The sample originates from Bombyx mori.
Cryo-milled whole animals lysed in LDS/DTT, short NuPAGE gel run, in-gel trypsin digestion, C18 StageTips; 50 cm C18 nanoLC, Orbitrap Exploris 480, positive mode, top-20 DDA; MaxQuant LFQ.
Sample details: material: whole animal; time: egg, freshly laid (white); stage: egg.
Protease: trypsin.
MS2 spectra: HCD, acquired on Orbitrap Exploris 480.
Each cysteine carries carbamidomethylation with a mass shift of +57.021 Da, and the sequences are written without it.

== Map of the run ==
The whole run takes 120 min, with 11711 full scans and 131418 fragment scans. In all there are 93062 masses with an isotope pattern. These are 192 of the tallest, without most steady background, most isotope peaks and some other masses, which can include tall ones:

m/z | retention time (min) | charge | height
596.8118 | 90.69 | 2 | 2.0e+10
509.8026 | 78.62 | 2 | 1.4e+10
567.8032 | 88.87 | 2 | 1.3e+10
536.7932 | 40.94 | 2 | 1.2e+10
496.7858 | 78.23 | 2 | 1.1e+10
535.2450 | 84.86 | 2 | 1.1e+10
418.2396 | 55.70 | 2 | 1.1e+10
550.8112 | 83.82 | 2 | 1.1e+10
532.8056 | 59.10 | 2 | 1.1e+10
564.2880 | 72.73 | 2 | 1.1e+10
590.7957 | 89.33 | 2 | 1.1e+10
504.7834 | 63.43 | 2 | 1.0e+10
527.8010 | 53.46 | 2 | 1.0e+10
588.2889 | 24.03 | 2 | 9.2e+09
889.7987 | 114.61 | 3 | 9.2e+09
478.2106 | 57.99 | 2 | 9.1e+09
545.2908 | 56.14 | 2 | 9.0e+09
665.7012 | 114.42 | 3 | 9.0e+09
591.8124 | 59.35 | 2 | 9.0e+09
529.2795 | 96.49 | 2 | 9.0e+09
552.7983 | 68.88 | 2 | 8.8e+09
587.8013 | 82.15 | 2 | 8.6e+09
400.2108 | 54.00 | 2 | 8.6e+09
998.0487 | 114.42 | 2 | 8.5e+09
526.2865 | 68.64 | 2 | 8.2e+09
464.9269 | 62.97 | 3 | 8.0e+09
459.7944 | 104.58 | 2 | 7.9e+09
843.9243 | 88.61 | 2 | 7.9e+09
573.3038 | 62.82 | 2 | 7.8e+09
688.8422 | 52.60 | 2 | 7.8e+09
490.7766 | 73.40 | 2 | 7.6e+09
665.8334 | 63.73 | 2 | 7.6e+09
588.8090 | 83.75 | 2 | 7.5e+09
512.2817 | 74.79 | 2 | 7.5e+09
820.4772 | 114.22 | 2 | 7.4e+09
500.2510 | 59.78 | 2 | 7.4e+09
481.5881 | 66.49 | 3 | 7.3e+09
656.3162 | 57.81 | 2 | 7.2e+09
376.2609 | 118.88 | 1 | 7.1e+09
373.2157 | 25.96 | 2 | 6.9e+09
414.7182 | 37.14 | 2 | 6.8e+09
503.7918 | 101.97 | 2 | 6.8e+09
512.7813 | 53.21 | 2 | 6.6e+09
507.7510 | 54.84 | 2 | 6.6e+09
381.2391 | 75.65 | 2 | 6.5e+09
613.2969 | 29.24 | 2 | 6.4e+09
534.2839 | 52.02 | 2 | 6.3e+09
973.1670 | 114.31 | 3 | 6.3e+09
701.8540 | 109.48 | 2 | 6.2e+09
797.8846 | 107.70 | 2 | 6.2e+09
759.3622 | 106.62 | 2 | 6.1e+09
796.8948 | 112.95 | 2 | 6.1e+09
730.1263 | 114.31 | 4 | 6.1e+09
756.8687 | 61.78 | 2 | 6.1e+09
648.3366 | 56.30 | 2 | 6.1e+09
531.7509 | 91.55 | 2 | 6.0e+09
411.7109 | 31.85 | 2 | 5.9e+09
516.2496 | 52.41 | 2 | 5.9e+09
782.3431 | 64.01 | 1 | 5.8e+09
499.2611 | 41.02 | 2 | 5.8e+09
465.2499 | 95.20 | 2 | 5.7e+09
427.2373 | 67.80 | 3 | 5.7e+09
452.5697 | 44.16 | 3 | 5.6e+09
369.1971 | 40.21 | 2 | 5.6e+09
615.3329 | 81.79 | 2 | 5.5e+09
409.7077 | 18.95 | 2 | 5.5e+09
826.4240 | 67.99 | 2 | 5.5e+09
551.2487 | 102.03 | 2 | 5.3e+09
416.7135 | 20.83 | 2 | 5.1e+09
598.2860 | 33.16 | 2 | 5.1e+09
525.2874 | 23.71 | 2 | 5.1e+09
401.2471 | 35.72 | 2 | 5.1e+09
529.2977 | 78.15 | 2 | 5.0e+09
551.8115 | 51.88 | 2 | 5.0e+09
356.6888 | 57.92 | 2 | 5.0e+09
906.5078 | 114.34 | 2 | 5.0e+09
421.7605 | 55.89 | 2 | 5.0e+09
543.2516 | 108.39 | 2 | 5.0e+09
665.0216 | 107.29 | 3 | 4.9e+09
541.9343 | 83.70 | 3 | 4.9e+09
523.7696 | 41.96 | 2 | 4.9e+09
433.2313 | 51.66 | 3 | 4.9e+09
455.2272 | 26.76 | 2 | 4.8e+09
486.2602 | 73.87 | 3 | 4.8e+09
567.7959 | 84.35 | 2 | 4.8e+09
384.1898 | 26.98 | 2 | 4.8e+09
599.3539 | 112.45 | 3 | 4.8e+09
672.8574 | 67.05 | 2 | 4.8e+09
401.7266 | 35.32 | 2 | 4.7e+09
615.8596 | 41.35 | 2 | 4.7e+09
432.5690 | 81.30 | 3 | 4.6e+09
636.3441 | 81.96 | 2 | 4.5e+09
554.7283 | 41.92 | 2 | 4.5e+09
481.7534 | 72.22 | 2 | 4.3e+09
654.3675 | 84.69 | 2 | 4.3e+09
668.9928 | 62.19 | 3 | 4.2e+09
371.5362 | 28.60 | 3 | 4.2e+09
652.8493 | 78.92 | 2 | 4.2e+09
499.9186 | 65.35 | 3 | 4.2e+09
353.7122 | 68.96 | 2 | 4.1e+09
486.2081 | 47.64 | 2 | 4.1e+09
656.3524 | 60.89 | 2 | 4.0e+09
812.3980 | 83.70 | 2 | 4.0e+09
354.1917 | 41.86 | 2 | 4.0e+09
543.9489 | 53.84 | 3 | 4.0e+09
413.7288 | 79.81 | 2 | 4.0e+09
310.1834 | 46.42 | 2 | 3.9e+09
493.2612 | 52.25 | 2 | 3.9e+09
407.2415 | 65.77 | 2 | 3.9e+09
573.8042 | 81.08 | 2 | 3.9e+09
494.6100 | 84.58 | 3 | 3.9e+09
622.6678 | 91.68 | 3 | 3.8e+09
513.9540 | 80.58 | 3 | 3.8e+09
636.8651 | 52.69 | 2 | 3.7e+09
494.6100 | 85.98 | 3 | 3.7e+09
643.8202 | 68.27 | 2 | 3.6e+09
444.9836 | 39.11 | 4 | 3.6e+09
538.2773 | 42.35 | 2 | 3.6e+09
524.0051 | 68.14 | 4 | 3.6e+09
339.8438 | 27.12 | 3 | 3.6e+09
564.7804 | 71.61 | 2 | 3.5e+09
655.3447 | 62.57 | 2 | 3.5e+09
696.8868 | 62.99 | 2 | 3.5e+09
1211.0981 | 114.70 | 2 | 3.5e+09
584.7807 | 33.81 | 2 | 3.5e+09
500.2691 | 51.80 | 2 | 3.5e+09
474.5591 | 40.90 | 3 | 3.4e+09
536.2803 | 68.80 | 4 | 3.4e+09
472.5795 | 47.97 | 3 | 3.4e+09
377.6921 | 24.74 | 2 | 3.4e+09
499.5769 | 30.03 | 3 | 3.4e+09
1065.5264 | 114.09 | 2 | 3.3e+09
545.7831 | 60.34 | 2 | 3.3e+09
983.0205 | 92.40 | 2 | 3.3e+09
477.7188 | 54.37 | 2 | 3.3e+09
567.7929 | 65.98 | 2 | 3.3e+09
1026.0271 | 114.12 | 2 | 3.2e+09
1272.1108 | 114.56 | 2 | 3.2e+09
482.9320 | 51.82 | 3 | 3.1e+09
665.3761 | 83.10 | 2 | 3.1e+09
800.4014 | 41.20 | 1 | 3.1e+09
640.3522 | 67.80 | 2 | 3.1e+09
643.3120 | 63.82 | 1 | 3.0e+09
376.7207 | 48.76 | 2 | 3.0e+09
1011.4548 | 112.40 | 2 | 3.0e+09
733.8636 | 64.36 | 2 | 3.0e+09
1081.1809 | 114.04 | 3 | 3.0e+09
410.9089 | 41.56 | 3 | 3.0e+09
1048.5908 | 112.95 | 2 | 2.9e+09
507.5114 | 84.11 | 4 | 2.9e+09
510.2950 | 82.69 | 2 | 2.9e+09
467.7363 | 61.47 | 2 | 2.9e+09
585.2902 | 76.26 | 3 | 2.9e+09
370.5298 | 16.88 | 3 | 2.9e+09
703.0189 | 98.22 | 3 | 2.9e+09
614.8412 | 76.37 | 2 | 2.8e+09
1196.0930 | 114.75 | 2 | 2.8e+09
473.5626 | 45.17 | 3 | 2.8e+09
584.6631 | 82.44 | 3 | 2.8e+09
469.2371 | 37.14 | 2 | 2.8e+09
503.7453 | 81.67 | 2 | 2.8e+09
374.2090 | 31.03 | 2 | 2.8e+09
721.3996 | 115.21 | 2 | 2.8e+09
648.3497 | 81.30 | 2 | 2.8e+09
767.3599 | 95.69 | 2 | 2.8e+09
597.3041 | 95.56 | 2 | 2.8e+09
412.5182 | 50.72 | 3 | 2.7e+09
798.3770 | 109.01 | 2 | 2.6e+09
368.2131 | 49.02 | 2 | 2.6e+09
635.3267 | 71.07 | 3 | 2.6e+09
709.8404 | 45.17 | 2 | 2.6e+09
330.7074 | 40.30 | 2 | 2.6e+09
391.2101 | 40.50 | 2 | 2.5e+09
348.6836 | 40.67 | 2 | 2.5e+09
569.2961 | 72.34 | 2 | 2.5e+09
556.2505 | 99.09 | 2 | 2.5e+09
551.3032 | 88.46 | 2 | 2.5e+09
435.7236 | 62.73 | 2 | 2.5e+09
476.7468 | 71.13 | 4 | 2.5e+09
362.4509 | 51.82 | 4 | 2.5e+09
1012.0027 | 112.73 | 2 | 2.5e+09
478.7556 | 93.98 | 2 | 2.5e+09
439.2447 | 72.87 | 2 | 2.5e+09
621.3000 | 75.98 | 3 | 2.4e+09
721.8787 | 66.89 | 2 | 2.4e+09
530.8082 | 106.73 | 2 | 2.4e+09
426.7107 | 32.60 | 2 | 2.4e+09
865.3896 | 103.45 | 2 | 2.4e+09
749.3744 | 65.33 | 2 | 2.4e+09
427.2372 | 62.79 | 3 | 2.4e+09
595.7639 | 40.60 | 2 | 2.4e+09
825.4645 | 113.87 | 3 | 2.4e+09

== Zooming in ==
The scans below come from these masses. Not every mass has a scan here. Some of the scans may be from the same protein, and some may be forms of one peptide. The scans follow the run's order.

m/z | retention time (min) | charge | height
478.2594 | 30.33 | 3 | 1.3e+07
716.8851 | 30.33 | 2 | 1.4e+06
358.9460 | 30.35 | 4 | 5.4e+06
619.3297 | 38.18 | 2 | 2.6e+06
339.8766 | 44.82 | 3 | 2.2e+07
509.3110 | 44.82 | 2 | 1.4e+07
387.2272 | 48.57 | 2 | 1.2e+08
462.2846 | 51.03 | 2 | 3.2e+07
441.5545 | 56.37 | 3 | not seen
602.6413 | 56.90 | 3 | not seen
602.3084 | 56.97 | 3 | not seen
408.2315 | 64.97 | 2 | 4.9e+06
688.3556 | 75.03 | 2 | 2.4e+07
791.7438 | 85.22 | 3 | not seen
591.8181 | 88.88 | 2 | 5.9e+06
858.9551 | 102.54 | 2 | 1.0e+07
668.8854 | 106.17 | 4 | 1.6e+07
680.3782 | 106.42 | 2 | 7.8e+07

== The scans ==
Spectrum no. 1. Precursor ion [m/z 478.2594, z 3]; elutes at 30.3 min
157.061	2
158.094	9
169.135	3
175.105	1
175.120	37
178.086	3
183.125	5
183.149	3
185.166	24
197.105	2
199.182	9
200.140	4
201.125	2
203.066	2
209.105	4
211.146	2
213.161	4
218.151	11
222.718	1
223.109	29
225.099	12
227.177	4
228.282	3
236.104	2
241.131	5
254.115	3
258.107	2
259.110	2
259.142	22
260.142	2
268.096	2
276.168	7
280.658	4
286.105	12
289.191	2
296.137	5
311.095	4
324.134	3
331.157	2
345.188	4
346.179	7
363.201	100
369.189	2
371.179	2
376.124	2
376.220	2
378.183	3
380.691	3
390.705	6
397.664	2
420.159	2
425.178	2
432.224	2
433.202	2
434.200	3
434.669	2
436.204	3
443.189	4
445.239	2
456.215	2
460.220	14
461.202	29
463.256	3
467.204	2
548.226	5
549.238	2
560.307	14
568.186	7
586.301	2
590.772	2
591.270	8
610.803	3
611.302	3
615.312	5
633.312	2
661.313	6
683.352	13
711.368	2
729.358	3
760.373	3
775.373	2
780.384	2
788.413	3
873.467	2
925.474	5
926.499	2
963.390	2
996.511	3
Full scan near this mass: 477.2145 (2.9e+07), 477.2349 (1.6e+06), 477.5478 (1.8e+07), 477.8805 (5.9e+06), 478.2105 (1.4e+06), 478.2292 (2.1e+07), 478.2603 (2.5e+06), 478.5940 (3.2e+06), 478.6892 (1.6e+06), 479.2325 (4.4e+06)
Explained peaks: {"y2": 218.151, "y3": 289.191, "y4": 376.220, "y5": 463.256, "y6": 560.307, "y6++": 280.658, "y8": 788.413, "y9": 925.474, "y10": 996.511, "y12++": 610.803, "b2": 213.161, "b7": 760.373, "b7++": 380.691, "b8": 873.467, "y2-H2O": 200.140, "y2-NH3": 201.125, "y5-H2O": 445.239, "a2": 185.166, "y12++ iso1": 611.302}
Peptide call: VISHAHDLPSSAAK
P(correct): 99%
Source protein: Pyruvate carboxylase (A0A8R1WHX8)

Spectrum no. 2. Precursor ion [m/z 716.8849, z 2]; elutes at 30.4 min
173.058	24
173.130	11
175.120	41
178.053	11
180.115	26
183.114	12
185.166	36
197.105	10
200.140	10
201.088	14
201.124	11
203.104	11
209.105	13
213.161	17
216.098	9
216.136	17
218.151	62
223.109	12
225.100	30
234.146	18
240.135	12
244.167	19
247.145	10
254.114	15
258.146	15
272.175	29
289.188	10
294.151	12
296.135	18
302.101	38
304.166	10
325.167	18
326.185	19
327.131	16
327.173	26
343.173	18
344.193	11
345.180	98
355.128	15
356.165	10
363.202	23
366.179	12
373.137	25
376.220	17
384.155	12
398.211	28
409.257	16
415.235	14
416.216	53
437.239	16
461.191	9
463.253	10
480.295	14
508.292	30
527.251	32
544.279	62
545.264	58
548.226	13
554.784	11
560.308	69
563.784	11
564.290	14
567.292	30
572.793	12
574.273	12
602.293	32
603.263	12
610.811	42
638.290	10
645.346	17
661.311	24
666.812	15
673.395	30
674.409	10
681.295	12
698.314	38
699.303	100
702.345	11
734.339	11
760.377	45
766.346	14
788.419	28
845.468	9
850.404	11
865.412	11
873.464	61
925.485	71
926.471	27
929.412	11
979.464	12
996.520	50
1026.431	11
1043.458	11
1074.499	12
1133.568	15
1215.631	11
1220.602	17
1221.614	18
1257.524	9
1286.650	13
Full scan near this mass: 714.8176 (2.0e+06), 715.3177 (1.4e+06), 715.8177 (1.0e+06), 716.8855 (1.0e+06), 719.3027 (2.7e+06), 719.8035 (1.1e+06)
The same neutral mass as scan 1, in a different charge state and at about the same time. Recurring here: that scan's y3, y4, y5, y6, y8, y9, y10 and y12++.
Explained peaks: {"y2": 218.151, "y3": 289.188, "y4": 376.220, "y5": 463.253, "y6": 560.308, "y7": 673.395, "y8": 788.419, "y9": 925.485, "y10": 996.520, "y11": 1133.568, "y11++": 567.292, "y12": 1220.602, "y12++": 610.811, "b2": 213.161, "b5": 508.292, "b6": 645.346, "b7": 760.377, "b8": 873.464, "b8++": 437.239, "b11++": 572.793, "b12": 1215.631, "b13": 1286.650, "y2-H2O": 200.140, "y2-NH3": 201.124, "y12-NH3++": 602.293, "b11-H2O++": 563.784, "a2": 185.166, "a5": 480.295, "a8": 845.468, "internal-SHA": 296.135, "internal-HDL": 366.179, "internal-HAHD": 461.191, "b11-H2O++ iso1": 564.290, "y12 iso1": 1221.614}
Peptide call: VISHAHDLPSSAAK
P(correct): 99%
Source protein: Pyruvate carboxylase (A0A8R1WHX8)

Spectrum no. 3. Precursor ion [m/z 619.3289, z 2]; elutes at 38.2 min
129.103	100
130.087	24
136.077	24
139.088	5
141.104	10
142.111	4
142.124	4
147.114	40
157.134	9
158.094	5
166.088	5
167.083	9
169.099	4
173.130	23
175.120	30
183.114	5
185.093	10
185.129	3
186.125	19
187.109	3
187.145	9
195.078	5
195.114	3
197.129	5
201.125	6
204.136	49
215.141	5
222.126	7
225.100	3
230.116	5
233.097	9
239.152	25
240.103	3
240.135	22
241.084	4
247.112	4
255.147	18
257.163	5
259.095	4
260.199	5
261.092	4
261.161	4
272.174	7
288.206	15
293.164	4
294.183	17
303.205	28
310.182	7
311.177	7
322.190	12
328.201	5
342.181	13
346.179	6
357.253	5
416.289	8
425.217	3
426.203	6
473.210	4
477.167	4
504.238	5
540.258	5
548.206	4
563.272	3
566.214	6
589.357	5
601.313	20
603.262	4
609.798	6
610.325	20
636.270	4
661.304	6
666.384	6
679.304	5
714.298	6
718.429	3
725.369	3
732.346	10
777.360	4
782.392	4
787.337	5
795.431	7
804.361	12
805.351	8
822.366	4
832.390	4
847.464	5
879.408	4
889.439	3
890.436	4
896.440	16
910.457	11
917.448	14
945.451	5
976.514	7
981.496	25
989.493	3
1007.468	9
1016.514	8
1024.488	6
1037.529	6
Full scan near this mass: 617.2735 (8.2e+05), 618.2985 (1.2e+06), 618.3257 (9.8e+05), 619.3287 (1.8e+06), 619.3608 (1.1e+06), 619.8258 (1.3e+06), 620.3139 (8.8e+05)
Explained peaks: {"y1": 147.114, "y2": 204.136, "y3": 303.205, "y4": 416.289, "y6": 666.384, "y7": 795.431, "y8": 910.457, "y9": 981.496, "b2": 257.163, "b3": 328.201, "b7": 822.366, "y1-H2O": 129.103, "y1-NH3": 130.087, "y2-H2O": 186.125, "y2-NH3": 187.109, "b2-H2O": 239.152, "b2-NH3": 240.135, "b3-NH3": 311.177, "b4-H2O": 425.217, "b4-NH3": 426.203, "b7-H2O": 804.361, "b8-H2O": 917.448, "b9-H2O": 1016.514, "p-H2O++": 610.325, "immonium Y": 136.077}
Peptide call: QKADESYIVGK
P(correct): 99%
Source protein: Pyruvate carboxylase (A0A8R1WHX8)

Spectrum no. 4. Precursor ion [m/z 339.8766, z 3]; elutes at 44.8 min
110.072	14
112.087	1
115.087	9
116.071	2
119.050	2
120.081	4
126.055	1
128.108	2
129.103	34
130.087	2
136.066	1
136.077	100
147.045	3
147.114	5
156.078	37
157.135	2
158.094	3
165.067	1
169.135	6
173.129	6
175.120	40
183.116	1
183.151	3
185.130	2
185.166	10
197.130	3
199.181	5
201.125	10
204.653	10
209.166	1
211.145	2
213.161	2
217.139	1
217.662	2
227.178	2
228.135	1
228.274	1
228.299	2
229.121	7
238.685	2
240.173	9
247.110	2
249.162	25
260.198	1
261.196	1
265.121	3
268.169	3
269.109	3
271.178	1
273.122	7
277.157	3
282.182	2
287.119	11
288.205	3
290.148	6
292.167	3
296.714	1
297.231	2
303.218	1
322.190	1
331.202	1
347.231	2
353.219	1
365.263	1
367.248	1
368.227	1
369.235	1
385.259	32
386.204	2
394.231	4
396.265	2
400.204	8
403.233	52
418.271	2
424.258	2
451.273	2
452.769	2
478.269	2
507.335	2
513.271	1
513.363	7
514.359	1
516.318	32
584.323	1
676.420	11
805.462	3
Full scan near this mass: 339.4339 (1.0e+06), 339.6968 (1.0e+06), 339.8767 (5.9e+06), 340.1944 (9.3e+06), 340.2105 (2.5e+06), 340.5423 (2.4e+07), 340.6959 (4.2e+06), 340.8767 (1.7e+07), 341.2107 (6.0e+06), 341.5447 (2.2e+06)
Explained peaks: {"y1": 175.120, "y2": 288.205, "y3": 385.259, "y5": 676.420, "y6": 805.462, "y6++": 403.233, "y7++": 452.769, "b2": 213.161, "y1-NH3": 158.094, "y2-NH3": 271.178, "y3-H2O": 367.248, "y6-H2O++": 394.231, "a2": 185.166, "internal-PI-CO": 183.151, "internal-VE-CO": 201.125, "internal-PI": 211.145, "internal-VE": 229.121, "internal-YK": 292.167, "immonium R-NH3": 112.087, "immonium Y": 136.077}
Peptide call: IVEYKPIR
P(correct): 99%
Source protein: Pyruvate carboxylase (A0A8R1WHX8)

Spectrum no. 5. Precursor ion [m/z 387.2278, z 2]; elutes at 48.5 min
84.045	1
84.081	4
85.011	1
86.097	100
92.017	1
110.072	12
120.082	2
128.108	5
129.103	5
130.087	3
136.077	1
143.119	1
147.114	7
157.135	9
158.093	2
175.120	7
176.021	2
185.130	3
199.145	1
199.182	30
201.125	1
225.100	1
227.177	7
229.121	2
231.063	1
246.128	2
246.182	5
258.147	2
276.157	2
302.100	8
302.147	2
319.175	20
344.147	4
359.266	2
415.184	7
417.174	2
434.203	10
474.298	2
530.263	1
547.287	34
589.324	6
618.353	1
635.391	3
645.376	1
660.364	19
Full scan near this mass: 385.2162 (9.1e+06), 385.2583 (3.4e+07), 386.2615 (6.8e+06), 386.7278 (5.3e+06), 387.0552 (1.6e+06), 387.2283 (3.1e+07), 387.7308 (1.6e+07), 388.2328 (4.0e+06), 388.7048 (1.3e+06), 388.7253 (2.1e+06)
Explained peaks: {"y1": 147.114, "y2": 246.182, "y3": 359.266, "y4": 474.298, "y5": 589.324, "y6": 660.364, "b2": 185.130, "b4": 415.184, "y1-H2O": 129.103, "y1-NH3": 130.087, "a2": 157.135, "internal-DL-CO": 201.125, "internal-DL": 229.121, "internal-DD": 231.063, "internal-ADD": 302.100, "internal-DDL": 344.147, "immonium K-NH3": 84.081, "immonium L/I": 86.097}
Peptide call: LADDLVK
P(correct): 95%
Source protein: Pyruvate carboxylase (A0A8R1WHX8)

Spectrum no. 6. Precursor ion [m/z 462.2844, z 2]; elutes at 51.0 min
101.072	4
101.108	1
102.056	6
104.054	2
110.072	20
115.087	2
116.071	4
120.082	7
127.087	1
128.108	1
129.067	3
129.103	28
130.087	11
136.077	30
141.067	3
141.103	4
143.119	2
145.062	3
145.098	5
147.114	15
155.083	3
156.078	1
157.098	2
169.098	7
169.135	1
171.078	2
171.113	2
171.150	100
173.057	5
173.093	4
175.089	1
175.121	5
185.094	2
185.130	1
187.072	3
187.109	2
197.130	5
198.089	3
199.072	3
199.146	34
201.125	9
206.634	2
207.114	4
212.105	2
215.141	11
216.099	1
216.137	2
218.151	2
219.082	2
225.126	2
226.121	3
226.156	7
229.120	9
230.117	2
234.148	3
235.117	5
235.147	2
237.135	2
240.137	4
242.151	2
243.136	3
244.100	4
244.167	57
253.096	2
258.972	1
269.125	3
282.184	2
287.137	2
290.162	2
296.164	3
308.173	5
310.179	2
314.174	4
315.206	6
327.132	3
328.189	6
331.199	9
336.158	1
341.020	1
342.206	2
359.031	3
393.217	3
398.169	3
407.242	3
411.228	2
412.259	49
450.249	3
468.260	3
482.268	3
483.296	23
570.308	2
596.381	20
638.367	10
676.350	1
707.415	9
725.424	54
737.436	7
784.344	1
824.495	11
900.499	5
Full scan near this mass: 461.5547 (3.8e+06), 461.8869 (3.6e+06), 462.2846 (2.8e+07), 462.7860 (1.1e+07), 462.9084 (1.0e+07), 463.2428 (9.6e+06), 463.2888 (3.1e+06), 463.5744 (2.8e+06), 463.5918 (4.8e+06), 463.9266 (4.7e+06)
Explained peaks: {"y1": 147.114, "y2": 244.167, "y3": 315.206, "y4": 412.259, "y4++": 206.634, "y5": 483.296, "y5++": 242.151, "y6": 596.381, "y7": 725.424, "y8": 824.495, "b2": 199.146, "b3": 328.189, "y1-H2O": 129.103, "y1-NH3": 130.087, "y2-H2O": 226.156, "y7-H2O": 707.415, "b3-H2O": 310.179, "a2": 171.150, "internal-AP-CO": 141.103, "internal-AP": 169.098, "internal-IA": 185.130, "internal-VE-CO": 201.125, "internal-EI-CO": 215.141, "internal-EI-H2O": 225.126, "internal-VE": 229.120, "internal-APA": 240.137, "internal-EI": 243.136, "internal-IAP": 282.184, "internal-EIA-H2O": 296.164, "internal-EIA": 314.174, "internal-VEI": 342.206, "internal-EIAP": 411.228, "immonium K": 101.108, "immonium E": 102.056}
Peptide call: VVEIAPAPK
P(correct): 99%
Source protein: Pyruvate carboxylase (A0A8R1WHX8)

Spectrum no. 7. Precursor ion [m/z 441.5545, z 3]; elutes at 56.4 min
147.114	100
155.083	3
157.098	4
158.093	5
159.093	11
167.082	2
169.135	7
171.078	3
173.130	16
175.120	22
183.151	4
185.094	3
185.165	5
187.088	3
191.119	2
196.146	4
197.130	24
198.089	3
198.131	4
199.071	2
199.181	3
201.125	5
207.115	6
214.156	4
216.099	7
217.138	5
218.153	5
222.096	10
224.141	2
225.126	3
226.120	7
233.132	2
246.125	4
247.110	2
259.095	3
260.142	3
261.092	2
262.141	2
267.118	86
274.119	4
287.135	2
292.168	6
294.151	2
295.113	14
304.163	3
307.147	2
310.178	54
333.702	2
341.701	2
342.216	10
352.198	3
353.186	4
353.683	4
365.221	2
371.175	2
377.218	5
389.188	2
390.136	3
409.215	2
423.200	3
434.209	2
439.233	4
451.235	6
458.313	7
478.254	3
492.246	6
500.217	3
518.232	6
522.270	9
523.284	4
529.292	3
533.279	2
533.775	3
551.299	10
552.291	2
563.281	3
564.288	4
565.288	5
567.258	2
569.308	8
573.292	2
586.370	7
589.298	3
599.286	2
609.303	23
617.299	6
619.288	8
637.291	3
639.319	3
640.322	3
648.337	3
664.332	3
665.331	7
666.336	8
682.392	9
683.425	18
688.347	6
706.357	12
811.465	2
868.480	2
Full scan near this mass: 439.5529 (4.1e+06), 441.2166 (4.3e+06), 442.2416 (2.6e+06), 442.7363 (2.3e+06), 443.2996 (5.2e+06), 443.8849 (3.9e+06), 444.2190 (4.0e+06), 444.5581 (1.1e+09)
Explained peaks: {"y1": 175.120, "y2": 304.163, "y3": 451.235, "y3++": 226.120, "y4": 522.270, "y5": 609.303, "y6": 706.357, "y6++": 353.683, "b2": 260.142, "b3": 389.188, "b4": 518.232, "b5": 617.299, "y1-NH3": 158.093, "y2-NH3": 287.135, "y3-NH3": 434.209, "y6-H2O": 688.347, "b3-H2O": 371.175, "b4-H2O": 500.217, "b5-H2O": 599.286}
Peptide call: KMEEVPSAFER
P(correct): 99%
Source protein: Pyruvate carboxylase (A0A8R1WHX8)

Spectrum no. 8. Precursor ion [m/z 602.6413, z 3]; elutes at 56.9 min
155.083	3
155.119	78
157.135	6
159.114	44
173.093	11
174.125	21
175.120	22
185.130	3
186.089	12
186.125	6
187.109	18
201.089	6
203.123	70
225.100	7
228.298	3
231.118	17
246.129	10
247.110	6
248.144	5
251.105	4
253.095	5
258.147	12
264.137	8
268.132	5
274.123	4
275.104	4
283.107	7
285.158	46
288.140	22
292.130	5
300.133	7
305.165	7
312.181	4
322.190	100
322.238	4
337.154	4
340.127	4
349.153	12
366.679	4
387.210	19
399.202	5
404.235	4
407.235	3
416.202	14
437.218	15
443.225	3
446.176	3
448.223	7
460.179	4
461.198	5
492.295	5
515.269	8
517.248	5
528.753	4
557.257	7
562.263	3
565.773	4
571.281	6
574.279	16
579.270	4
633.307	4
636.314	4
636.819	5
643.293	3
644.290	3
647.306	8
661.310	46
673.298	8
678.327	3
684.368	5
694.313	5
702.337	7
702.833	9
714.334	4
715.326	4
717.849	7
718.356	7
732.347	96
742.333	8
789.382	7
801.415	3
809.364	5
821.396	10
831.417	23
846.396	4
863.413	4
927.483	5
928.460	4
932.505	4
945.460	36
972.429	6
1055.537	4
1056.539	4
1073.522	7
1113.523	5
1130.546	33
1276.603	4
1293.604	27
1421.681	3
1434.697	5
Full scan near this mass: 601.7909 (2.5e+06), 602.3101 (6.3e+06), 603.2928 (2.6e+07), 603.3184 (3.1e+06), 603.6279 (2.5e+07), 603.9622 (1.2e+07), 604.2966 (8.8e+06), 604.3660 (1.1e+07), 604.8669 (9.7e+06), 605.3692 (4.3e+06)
Explained peaks: {"y1": 175.120, "y2": 312.181, "y3": 443.225, "y4": 571.281, "y5": 684.368, "y7": 927.483, "y8": 1055.537, "y10++": 636.314, "y11": 1434.697, "y11++": 717.849, "b2": 187.109, "b3": 258.147, "a2": 159.114, "y10++ iso1": 636.819, "y11++ iso1": 718.356, "y8 iso1": 1056.539}
Peptide call: SVAIYSEQDKLQMHR selected as M+1
P(correct): 95%
Source protein: Pyruvate carboxylase (A0A8R1WHX8)

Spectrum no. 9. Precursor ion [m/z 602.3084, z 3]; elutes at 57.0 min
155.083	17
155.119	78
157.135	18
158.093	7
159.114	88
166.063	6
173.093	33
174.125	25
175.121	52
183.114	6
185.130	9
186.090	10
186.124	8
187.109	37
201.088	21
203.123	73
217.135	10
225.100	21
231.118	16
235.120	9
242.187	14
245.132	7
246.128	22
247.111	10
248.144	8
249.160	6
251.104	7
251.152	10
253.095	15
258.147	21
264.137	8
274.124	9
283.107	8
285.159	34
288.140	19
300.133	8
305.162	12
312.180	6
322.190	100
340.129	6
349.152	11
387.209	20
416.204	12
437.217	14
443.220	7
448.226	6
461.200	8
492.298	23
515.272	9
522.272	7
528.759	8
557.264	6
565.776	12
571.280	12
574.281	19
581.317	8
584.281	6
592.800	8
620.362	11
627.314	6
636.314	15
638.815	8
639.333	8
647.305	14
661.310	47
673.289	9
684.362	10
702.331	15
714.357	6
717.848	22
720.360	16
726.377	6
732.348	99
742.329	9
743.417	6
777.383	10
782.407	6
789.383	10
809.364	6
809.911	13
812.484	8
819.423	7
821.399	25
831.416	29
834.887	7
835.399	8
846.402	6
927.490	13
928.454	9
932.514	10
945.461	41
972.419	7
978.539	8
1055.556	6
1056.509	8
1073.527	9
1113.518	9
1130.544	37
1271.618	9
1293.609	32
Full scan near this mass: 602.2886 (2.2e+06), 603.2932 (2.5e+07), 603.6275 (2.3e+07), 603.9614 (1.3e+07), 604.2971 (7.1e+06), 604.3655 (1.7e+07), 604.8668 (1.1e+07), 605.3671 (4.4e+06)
Explained peaks: {"y1": 175.121, "y2": 312.180, "y3": 443.220, "y4": 571.280, "y5": 684.362, "y7": 927.490, "y8": 1055.556, "y9++": 592.800, "y10": 1271.618, "y10++": 636.314, "y11++": 717.848, "y13++": 809.911, "b2": 187.109, "b3": 258.147, "y1-NH3": 158.093, "y9-NH3++": 584.281, "y10-H2O++": 627.314, "a2": 159.114}
Peptide call: SVAIYSEQDKLQMHR
P(correct): 99%
Source protein: Pyruvate carboxylase (A0A8R1WHX8)

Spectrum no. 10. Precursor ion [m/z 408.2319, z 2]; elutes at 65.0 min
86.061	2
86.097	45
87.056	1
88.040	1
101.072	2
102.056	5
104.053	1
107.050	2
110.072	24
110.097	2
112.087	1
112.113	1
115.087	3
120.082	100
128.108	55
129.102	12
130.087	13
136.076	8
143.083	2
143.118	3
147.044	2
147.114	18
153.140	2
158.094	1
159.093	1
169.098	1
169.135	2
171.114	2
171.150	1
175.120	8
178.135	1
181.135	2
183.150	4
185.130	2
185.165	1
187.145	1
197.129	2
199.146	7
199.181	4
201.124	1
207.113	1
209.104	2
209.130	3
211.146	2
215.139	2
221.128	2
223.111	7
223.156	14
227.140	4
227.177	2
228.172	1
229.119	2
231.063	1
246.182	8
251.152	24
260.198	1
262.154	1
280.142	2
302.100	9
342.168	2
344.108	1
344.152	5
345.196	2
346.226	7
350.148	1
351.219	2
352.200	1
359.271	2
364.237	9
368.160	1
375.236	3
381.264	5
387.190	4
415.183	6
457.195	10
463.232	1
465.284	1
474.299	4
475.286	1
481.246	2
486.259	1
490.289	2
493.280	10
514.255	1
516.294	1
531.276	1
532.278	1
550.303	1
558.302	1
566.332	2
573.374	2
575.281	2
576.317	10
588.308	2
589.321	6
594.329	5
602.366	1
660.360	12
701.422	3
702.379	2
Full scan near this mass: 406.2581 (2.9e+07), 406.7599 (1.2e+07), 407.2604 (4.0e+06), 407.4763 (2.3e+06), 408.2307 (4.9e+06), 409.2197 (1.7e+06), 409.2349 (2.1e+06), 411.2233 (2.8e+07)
Compared with scan 5, this peptide measures about 42.01 Da heavier. Shared peaks include scan 5's y1, y2, y3, y4, y5 and y6. Moved by the same mass: that scan's b2 to 227.140, b4 to 457.195.
Explained peaks: {"y1": 147.114, "y2": 246.182, "y3": 359.271, "y4": 474.299, "y5": 589.321, "y6": 660.360, "b2": 227.140, "b3": 342.168, "b4": 457.195, "y1-H2O": 129.102, "y1-NH3": 130.087, "y2-H2O": 228.172, "b2-H2O": 209.130, "a1": 128.108, "a2": 199.146, "internal-ADD": 302.100, "internal-ADDL": 415.183, "immonium L/I": 86.097, "immonium D": 88.040}
Peptide call: (ac)-LADDLVK
P(correct): 90%
Source protein: Pyruvate carboxylase (A0A8R1WHX8)

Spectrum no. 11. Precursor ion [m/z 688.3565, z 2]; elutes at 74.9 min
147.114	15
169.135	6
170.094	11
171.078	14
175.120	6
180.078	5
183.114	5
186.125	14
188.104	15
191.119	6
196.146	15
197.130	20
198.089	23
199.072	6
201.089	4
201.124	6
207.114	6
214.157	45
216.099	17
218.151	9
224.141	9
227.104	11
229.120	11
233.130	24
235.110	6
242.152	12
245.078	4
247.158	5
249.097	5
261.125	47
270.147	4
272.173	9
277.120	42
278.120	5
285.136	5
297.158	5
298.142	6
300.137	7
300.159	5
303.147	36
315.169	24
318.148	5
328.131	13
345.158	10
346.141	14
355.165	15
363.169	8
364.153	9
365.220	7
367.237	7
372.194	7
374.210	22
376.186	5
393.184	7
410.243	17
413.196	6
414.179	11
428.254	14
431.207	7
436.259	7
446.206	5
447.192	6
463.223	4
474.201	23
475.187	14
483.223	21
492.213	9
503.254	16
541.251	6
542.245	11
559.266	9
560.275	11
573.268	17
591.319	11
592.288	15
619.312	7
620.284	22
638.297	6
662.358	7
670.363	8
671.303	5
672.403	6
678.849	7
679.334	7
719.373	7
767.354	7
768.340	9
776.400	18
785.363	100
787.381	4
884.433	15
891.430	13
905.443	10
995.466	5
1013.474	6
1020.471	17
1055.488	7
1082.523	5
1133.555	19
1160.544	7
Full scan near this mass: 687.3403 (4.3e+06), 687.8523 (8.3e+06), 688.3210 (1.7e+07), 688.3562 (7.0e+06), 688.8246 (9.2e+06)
Explained peaks: {"y1": 147.114, "y2": 218.151, "y3": 365.220, "y4": 436.259, "y6": 662.358, "y7": 719.373, "y8": 776.400, "y9": 905.443, "y10": 1020.471, "y11": 1133.555, "b2": 242.152, "y2-NH3": 201.124, "b2-H2O": 224.141, "a2": 214.157, "p-H2O++": 678.849, "p-NH3++": 679.334}
Peptide call: QILDEGGPEAFAK selected as M+1
P(correct): 99%
Source protein: Pyruvate carboxylase (A0A8R1WHX8)

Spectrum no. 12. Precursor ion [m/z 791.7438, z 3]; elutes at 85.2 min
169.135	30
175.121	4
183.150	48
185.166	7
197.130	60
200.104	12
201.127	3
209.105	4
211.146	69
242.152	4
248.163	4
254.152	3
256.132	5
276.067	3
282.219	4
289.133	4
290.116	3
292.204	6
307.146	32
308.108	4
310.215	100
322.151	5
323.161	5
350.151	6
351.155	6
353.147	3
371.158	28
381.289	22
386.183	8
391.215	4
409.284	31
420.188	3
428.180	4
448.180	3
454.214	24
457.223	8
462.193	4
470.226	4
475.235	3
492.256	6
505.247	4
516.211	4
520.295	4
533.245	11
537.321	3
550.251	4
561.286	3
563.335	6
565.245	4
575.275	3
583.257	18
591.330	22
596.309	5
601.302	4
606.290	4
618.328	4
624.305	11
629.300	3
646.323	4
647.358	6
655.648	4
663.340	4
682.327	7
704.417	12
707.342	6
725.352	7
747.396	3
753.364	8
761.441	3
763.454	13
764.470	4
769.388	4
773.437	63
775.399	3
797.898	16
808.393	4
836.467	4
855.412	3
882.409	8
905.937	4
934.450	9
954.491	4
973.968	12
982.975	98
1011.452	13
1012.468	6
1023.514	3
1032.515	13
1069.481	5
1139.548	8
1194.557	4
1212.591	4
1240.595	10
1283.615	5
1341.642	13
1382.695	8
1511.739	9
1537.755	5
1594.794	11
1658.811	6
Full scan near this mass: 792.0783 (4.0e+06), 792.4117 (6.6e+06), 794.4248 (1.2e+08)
Explained peaks: {"y2": 307.146, "y3": 454.214, "y4": 583.257, "y5": 682.327, "y6": 753.364, "y7": 882.409, "y8": 1011.452, "y9": 1139.548, "y10": 1240.595, "y11": 1341.642, "y13": 1537.755, "y13++": 769.388, "y14": 1594.794, "y14++": 797.898, "y15++": 855.412, "y16++": 905.937, "y17++": 934.450, "y18++": 982.975, "y19++": 1032.515, "b2": 197.130, "b3": 310.215, "b4": 409.284, "y2-H2O": 289.133, "y2-NH3": 290.116, "y4-H2O": 565.245, "y18-H2O++": 973.968, "b3-H2O": 292.204, "a2": 169.135, "a3": 282.219, "a4": 381.289, "internal-PI-CO": 183.150, "internal-PI": 211.146, "internal-VPG": 254.152, "internal-PGT": 256.132, "internal-FC": 308.108, "internal-PGTD": 371.158, "internal-PGTDG": 428.180}
Peptide call: VPIVPGTDGPVTTKEEAVEFCK
P(correct): 99%
Source protein: Pyruvate carboxylase (A0A8R1WHX8)

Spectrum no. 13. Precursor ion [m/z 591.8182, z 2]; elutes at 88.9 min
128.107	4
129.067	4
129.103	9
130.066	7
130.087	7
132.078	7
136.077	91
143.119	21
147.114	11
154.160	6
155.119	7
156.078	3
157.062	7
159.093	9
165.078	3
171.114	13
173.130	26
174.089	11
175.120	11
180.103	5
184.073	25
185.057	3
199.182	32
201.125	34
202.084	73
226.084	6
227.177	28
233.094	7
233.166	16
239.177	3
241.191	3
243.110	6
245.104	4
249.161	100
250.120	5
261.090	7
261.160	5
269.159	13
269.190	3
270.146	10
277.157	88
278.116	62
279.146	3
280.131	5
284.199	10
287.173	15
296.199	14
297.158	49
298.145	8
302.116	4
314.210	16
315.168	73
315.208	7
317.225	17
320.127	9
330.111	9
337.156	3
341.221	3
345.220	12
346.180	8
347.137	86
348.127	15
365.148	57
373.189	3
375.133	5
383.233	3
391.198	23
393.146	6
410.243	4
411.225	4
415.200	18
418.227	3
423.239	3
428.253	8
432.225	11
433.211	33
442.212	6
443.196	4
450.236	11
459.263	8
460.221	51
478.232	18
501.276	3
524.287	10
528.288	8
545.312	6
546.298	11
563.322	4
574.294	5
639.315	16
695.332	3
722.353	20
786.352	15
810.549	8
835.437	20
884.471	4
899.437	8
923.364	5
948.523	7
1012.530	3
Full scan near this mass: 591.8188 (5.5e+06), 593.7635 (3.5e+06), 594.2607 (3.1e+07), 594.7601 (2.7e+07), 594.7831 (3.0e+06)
Explained peaks: {"y1": 175.120, "y3": 423.239, "y4": 524.287, "y5": 639.315, "y6": 786.352, "y7": 899.437, "y8": 1012.530, "b2": 171.114, "b3": 284.199, "y6-CH4SO": 722.353, "y7-CH4SO": 835.437, "y8-CH4SO": 948.523, "a2": 143.119}
Peptide call: GLLLM(ox)DTTFR
P(correct): 90%
Source protein: Pyruvate carboxylase (A0A8R1WHX8)

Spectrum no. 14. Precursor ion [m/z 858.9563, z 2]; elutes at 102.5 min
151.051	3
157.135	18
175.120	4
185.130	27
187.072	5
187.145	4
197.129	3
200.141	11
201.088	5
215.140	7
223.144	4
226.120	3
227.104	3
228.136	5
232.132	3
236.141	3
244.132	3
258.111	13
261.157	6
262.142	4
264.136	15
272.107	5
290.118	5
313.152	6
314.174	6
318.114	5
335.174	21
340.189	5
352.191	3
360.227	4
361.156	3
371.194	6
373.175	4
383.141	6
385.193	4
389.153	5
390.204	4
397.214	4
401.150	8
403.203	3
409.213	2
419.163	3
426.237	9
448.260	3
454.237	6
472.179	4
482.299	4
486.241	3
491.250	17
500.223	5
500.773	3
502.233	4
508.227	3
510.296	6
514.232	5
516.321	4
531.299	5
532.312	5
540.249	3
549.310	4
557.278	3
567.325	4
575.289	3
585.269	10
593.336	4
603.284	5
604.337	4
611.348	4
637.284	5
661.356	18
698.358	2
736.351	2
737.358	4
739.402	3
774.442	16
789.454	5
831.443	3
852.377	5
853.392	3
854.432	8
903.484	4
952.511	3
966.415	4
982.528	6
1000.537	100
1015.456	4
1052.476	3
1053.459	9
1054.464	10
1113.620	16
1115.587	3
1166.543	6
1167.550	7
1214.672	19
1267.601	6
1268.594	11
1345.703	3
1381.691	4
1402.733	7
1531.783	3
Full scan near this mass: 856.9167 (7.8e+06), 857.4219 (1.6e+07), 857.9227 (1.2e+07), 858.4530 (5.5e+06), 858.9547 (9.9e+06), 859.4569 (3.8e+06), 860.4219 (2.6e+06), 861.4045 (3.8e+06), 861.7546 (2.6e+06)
Explained peaks: {"y2": 262.142, "y3": 390.204, "y4": 491.250, "y5": 604.337, "y6": 661.356, "y7": 774.442, "y8": 903.484, "y9": 1000.537, "y9++": 500.773, "y10": 1113.620, "y11": 1214.672, "y12": 1345.703, "y13": 1402.733, "y14": 1531.783, "b2": 185.130, "b3": 314.174, "b4": 371.194, "b5": 502.233, "b6": 603.284, "y2-H2O": 244.132, "y3-NH3": 373.175, "y9-H2O": 982.528, "b6-H2O": 585.269, "b7-H2O": 698.358, "a2": 157.135, "a6": 575.289, "internal-EG": 187.072, "internal-TL-CO": 187.145, "internal-TL-H2O": 197.129, "internal-AE": 201.088, "internal-TL": 215.140, "internal-PE": 227.104, "internal-AEG": 258.111, "internal-GMT-H2O": 272.107, "internal-GMT": 290.118, "internal-EGM": 318.114, "internal-LPE": 340.189, "internal-AEGM": 389.153, "internal-PELG": 397.214, "internal-GMTL": 403.203, "internal-EGMT": 419.163, "internal-PELGL": 510.296, "internal-PELGLT": 611.348}
Peptide call: IAEGMTLPELGLTQDK selected as M+1
P(correct): 99%
Source protein: Pyruvate carboxylase (A0A8R1WHX8)

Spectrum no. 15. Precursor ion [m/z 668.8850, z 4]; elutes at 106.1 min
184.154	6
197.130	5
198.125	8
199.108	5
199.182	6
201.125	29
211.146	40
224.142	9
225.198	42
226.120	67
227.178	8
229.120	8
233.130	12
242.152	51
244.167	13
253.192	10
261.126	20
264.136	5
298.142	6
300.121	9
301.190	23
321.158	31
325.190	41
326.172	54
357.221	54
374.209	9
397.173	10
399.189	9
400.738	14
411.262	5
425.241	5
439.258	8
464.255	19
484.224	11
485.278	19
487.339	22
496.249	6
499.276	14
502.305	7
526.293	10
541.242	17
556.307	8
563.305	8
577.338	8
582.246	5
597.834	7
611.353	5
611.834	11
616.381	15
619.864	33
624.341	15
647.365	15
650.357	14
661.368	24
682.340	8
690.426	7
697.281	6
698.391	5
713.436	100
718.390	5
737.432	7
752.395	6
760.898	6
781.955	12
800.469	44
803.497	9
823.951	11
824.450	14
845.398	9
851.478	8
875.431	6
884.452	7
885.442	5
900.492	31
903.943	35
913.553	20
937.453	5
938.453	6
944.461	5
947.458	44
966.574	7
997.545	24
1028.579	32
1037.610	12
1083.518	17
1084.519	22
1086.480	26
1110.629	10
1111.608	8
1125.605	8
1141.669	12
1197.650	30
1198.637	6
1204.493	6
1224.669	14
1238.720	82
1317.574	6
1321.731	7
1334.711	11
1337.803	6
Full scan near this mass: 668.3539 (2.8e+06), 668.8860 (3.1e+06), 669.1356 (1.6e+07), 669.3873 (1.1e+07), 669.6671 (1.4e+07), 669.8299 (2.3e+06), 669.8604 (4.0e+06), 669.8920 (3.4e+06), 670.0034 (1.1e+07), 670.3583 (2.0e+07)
Explained peaks: {"y4": 487.339, "y5": 616.381, "y6": 713.436, "y6++": 357.221, "y7": 800.469, "y7++": 400.738, "y8": 913.553, "y9": 1028.579, "y10": 1141.669, "y11": 1238.720, "y11++": 619.864, "y14++": 781.955, "b2": 211.146, "b7": 737.432, "b9": 997.545, "b9++": 499.276, "b10": 1110.629, "y11-NH3++": 611.353, "internal-PEA": 298.142, "internal-PSD": 300.121, "internal-PQV": 325.190, "internal-PLD": 326.172, "internal-PYI": 374.209, "internal-PPSD": 397.173, "internal-PSDV": 399.189, "internal-VPLD": 425.241, "internal-PLDL": 439.258, "internal-KPYI": 502.305, "internal-PLDLS": 526.293, "internal-PPSDVK": 624.341, "internal-PQVPLD": 650.357, "internal-PYIPQV": 698.391}
Peptide call: IPPSDVKPYIPQVPLDLSPEAIKR
P(correct): 99%
Source protein: Pyruvate carboxylase (A0A8R1WHX8)

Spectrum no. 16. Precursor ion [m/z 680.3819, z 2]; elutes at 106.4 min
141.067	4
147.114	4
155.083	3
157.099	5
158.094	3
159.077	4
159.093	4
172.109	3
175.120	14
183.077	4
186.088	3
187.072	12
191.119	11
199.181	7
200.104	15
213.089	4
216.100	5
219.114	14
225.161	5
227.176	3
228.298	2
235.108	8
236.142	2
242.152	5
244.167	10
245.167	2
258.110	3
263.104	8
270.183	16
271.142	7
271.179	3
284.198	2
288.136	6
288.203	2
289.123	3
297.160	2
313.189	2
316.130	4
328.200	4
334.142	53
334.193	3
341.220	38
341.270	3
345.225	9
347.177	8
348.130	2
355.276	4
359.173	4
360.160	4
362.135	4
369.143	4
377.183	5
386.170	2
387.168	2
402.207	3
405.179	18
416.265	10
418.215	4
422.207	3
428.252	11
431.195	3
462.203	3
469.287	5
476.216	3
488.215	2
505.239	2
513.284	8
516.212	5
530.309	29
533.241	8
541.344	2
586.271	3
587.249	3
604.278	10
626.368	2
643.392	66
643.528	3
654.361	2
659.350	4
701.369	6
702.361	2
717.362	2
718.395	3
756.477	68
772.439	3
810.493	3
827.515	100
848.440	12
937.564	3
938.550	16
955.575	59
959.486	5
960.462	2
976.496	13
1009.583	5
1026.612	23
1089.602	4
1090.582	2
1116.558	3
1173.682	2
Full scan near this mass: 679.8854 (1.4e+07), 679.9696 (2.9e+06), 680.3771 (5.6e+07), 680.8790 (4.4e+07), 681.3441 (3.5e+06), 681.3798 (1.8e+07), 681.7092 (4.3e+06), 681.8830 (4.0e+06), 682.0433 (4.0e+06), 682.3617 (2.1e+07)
Explained peaks: {"y1": 175.120, "y2": 288.203, "y3": 345.225, "y4": 416.265, "y5": 530.309, "y6": 643.392, "y7": 756.477, "y8": 827.515, "y9": 955.575, "y10": 1026.612, "y11": 1173.682, "b2": 187.072, "b3": 334.142, "b4": 405.179, "b5": 533.241, "b6": 604.278, "b7": 717.362, "y1-NH3": 158.094, "y2-NH3": 271.179, "y3-NH3": 328.200, "y5-NH3": 513.284, "y6-NH3": 626.368, "y8-NH3": 810.493, "y9-NH3": 938.550, "y10-NH3": 1009.583, "b3-H2O": 316.130, "b4-H2O": 387.168, "b5-NH3": 516.212, "b6-H2O": 586.271, "b6-NH3": 587.249, "a2": 159.077, "a4": 377.183, "internal-AQ-CO": 172.109, "internal-NA": 186.088, "internal-FA-CO": 191.119, "internal-II-CO": 199.181, "internal-AQ": 200.104, "internal-FA": 219.114, "internal-II": 227.176, "internal-DF-CO": 235.108, "internal-AGL": 242.152, "internal-DF": 263.104, "internal-AQA": 271.142, "internal-QAI": 313.189, "internal-DFAQ": 462.203}
Peptide call: ADFAQAIINAGLR
P(correct): 90%
Source protein: Pyruvate carboxylase (A0A8R1WHX8)
Probable second peptide in the scan: VGLIQFCISPPK (2+), giving y1 147.114, b2 157.099, y2 244.167, b3 270.183, y3 341.220, y4 428.252, y6 701.369, y7 848.440, y8 976.496

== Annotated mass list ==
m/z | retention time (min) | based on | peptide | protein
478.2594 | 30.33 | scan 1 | VISHAHDLPSSAAK | Pyruvate carboxylase (A0A8R1WHX8)
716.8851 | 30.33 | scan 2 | VISHAHDLPSSAAK | Pyruvate carboxylase (A0A8R1WHX8)
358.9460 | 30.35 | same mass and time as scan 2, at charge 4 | VISHAHDLPSSAAK | Pyruvate carboxylase (A0A8R1WHX8)
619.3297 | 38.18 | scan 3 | QKADESYIVGK | Pyruvate carboxylase (A0A8R1WHX8)
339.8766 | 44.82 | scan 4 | IVEYKPIR | Pyruvate carboxylase (A0A8R1WHX8)
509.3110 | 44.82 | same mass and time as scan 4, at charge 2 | IVEYKPIR | Pyruvate carboxylase (A0A8R1WHX8)
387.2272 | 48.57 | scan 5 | LADDLVK | Pyruvate carboxylase (A0A8R1WHX8)
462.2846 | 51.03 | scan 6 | VVEIAPAPK | Pyruvate carboxylase (A0A8R1WHX8)
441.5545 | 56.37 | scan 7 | KMEEVPSAFER | Pyruvate carboxylase (A0A8R1WHX8)
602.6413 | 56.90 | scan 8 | SVAIYSEQDKLQMHR selected as M+1 | Pyruvate carboxylase (A0A8R1WHX8)
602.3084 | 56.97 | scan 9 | SVAIYSEQDKLQMHR | Pyruvate carboxylase (A0A8R1WHX8)
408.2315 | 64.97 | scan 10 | (ac)-LADDLVK | Pyruvate carboxylase (A0A8R1WHX8)
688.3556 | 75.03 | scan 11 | QILDEGGPEAFAK selected as M+1 | Pyruvate carboxylase (A0A8R1WHX8)
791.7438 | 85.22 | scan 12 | VPIVPGTDGPVTTKEEAVEFCK | Pyruvate carboxylase (A0A8R1WHX8)
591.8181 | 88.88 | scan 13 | GLLLM(ox)DTTFR | Pyruvate carboxylase (A0A8R1WHX8)
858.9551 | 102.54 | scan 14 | IAEGMTLPELGLTQDK selected as M+1 | Pyruvate carboxylase (A0A8R1WHX8)
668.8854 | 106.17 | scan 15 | IPPSDVKPYIPQVPLDLSPEAIKR | Pyruvate carboxylase (A0A8R1WHX8)
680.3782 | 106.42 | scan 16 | ADFAQAIINAGLR | Pyruvate carboxylase (A0A8R1WHX8)

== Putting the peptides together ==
- Scans 1, 2, 3, 4, 5, 6, 7, 8, 9, 10, 11, 12, 13, 14, 15 and 16: 13 peptides of Pyruvate carboxylase (A0A8R1WHX8). These scans cover residues 34-41, 66-91, 128-140, 167-188, 212-222, 277-285, 354-369, 432-445, 523-546, 564-576, 583-592 and 747-753 of its 1199 residues.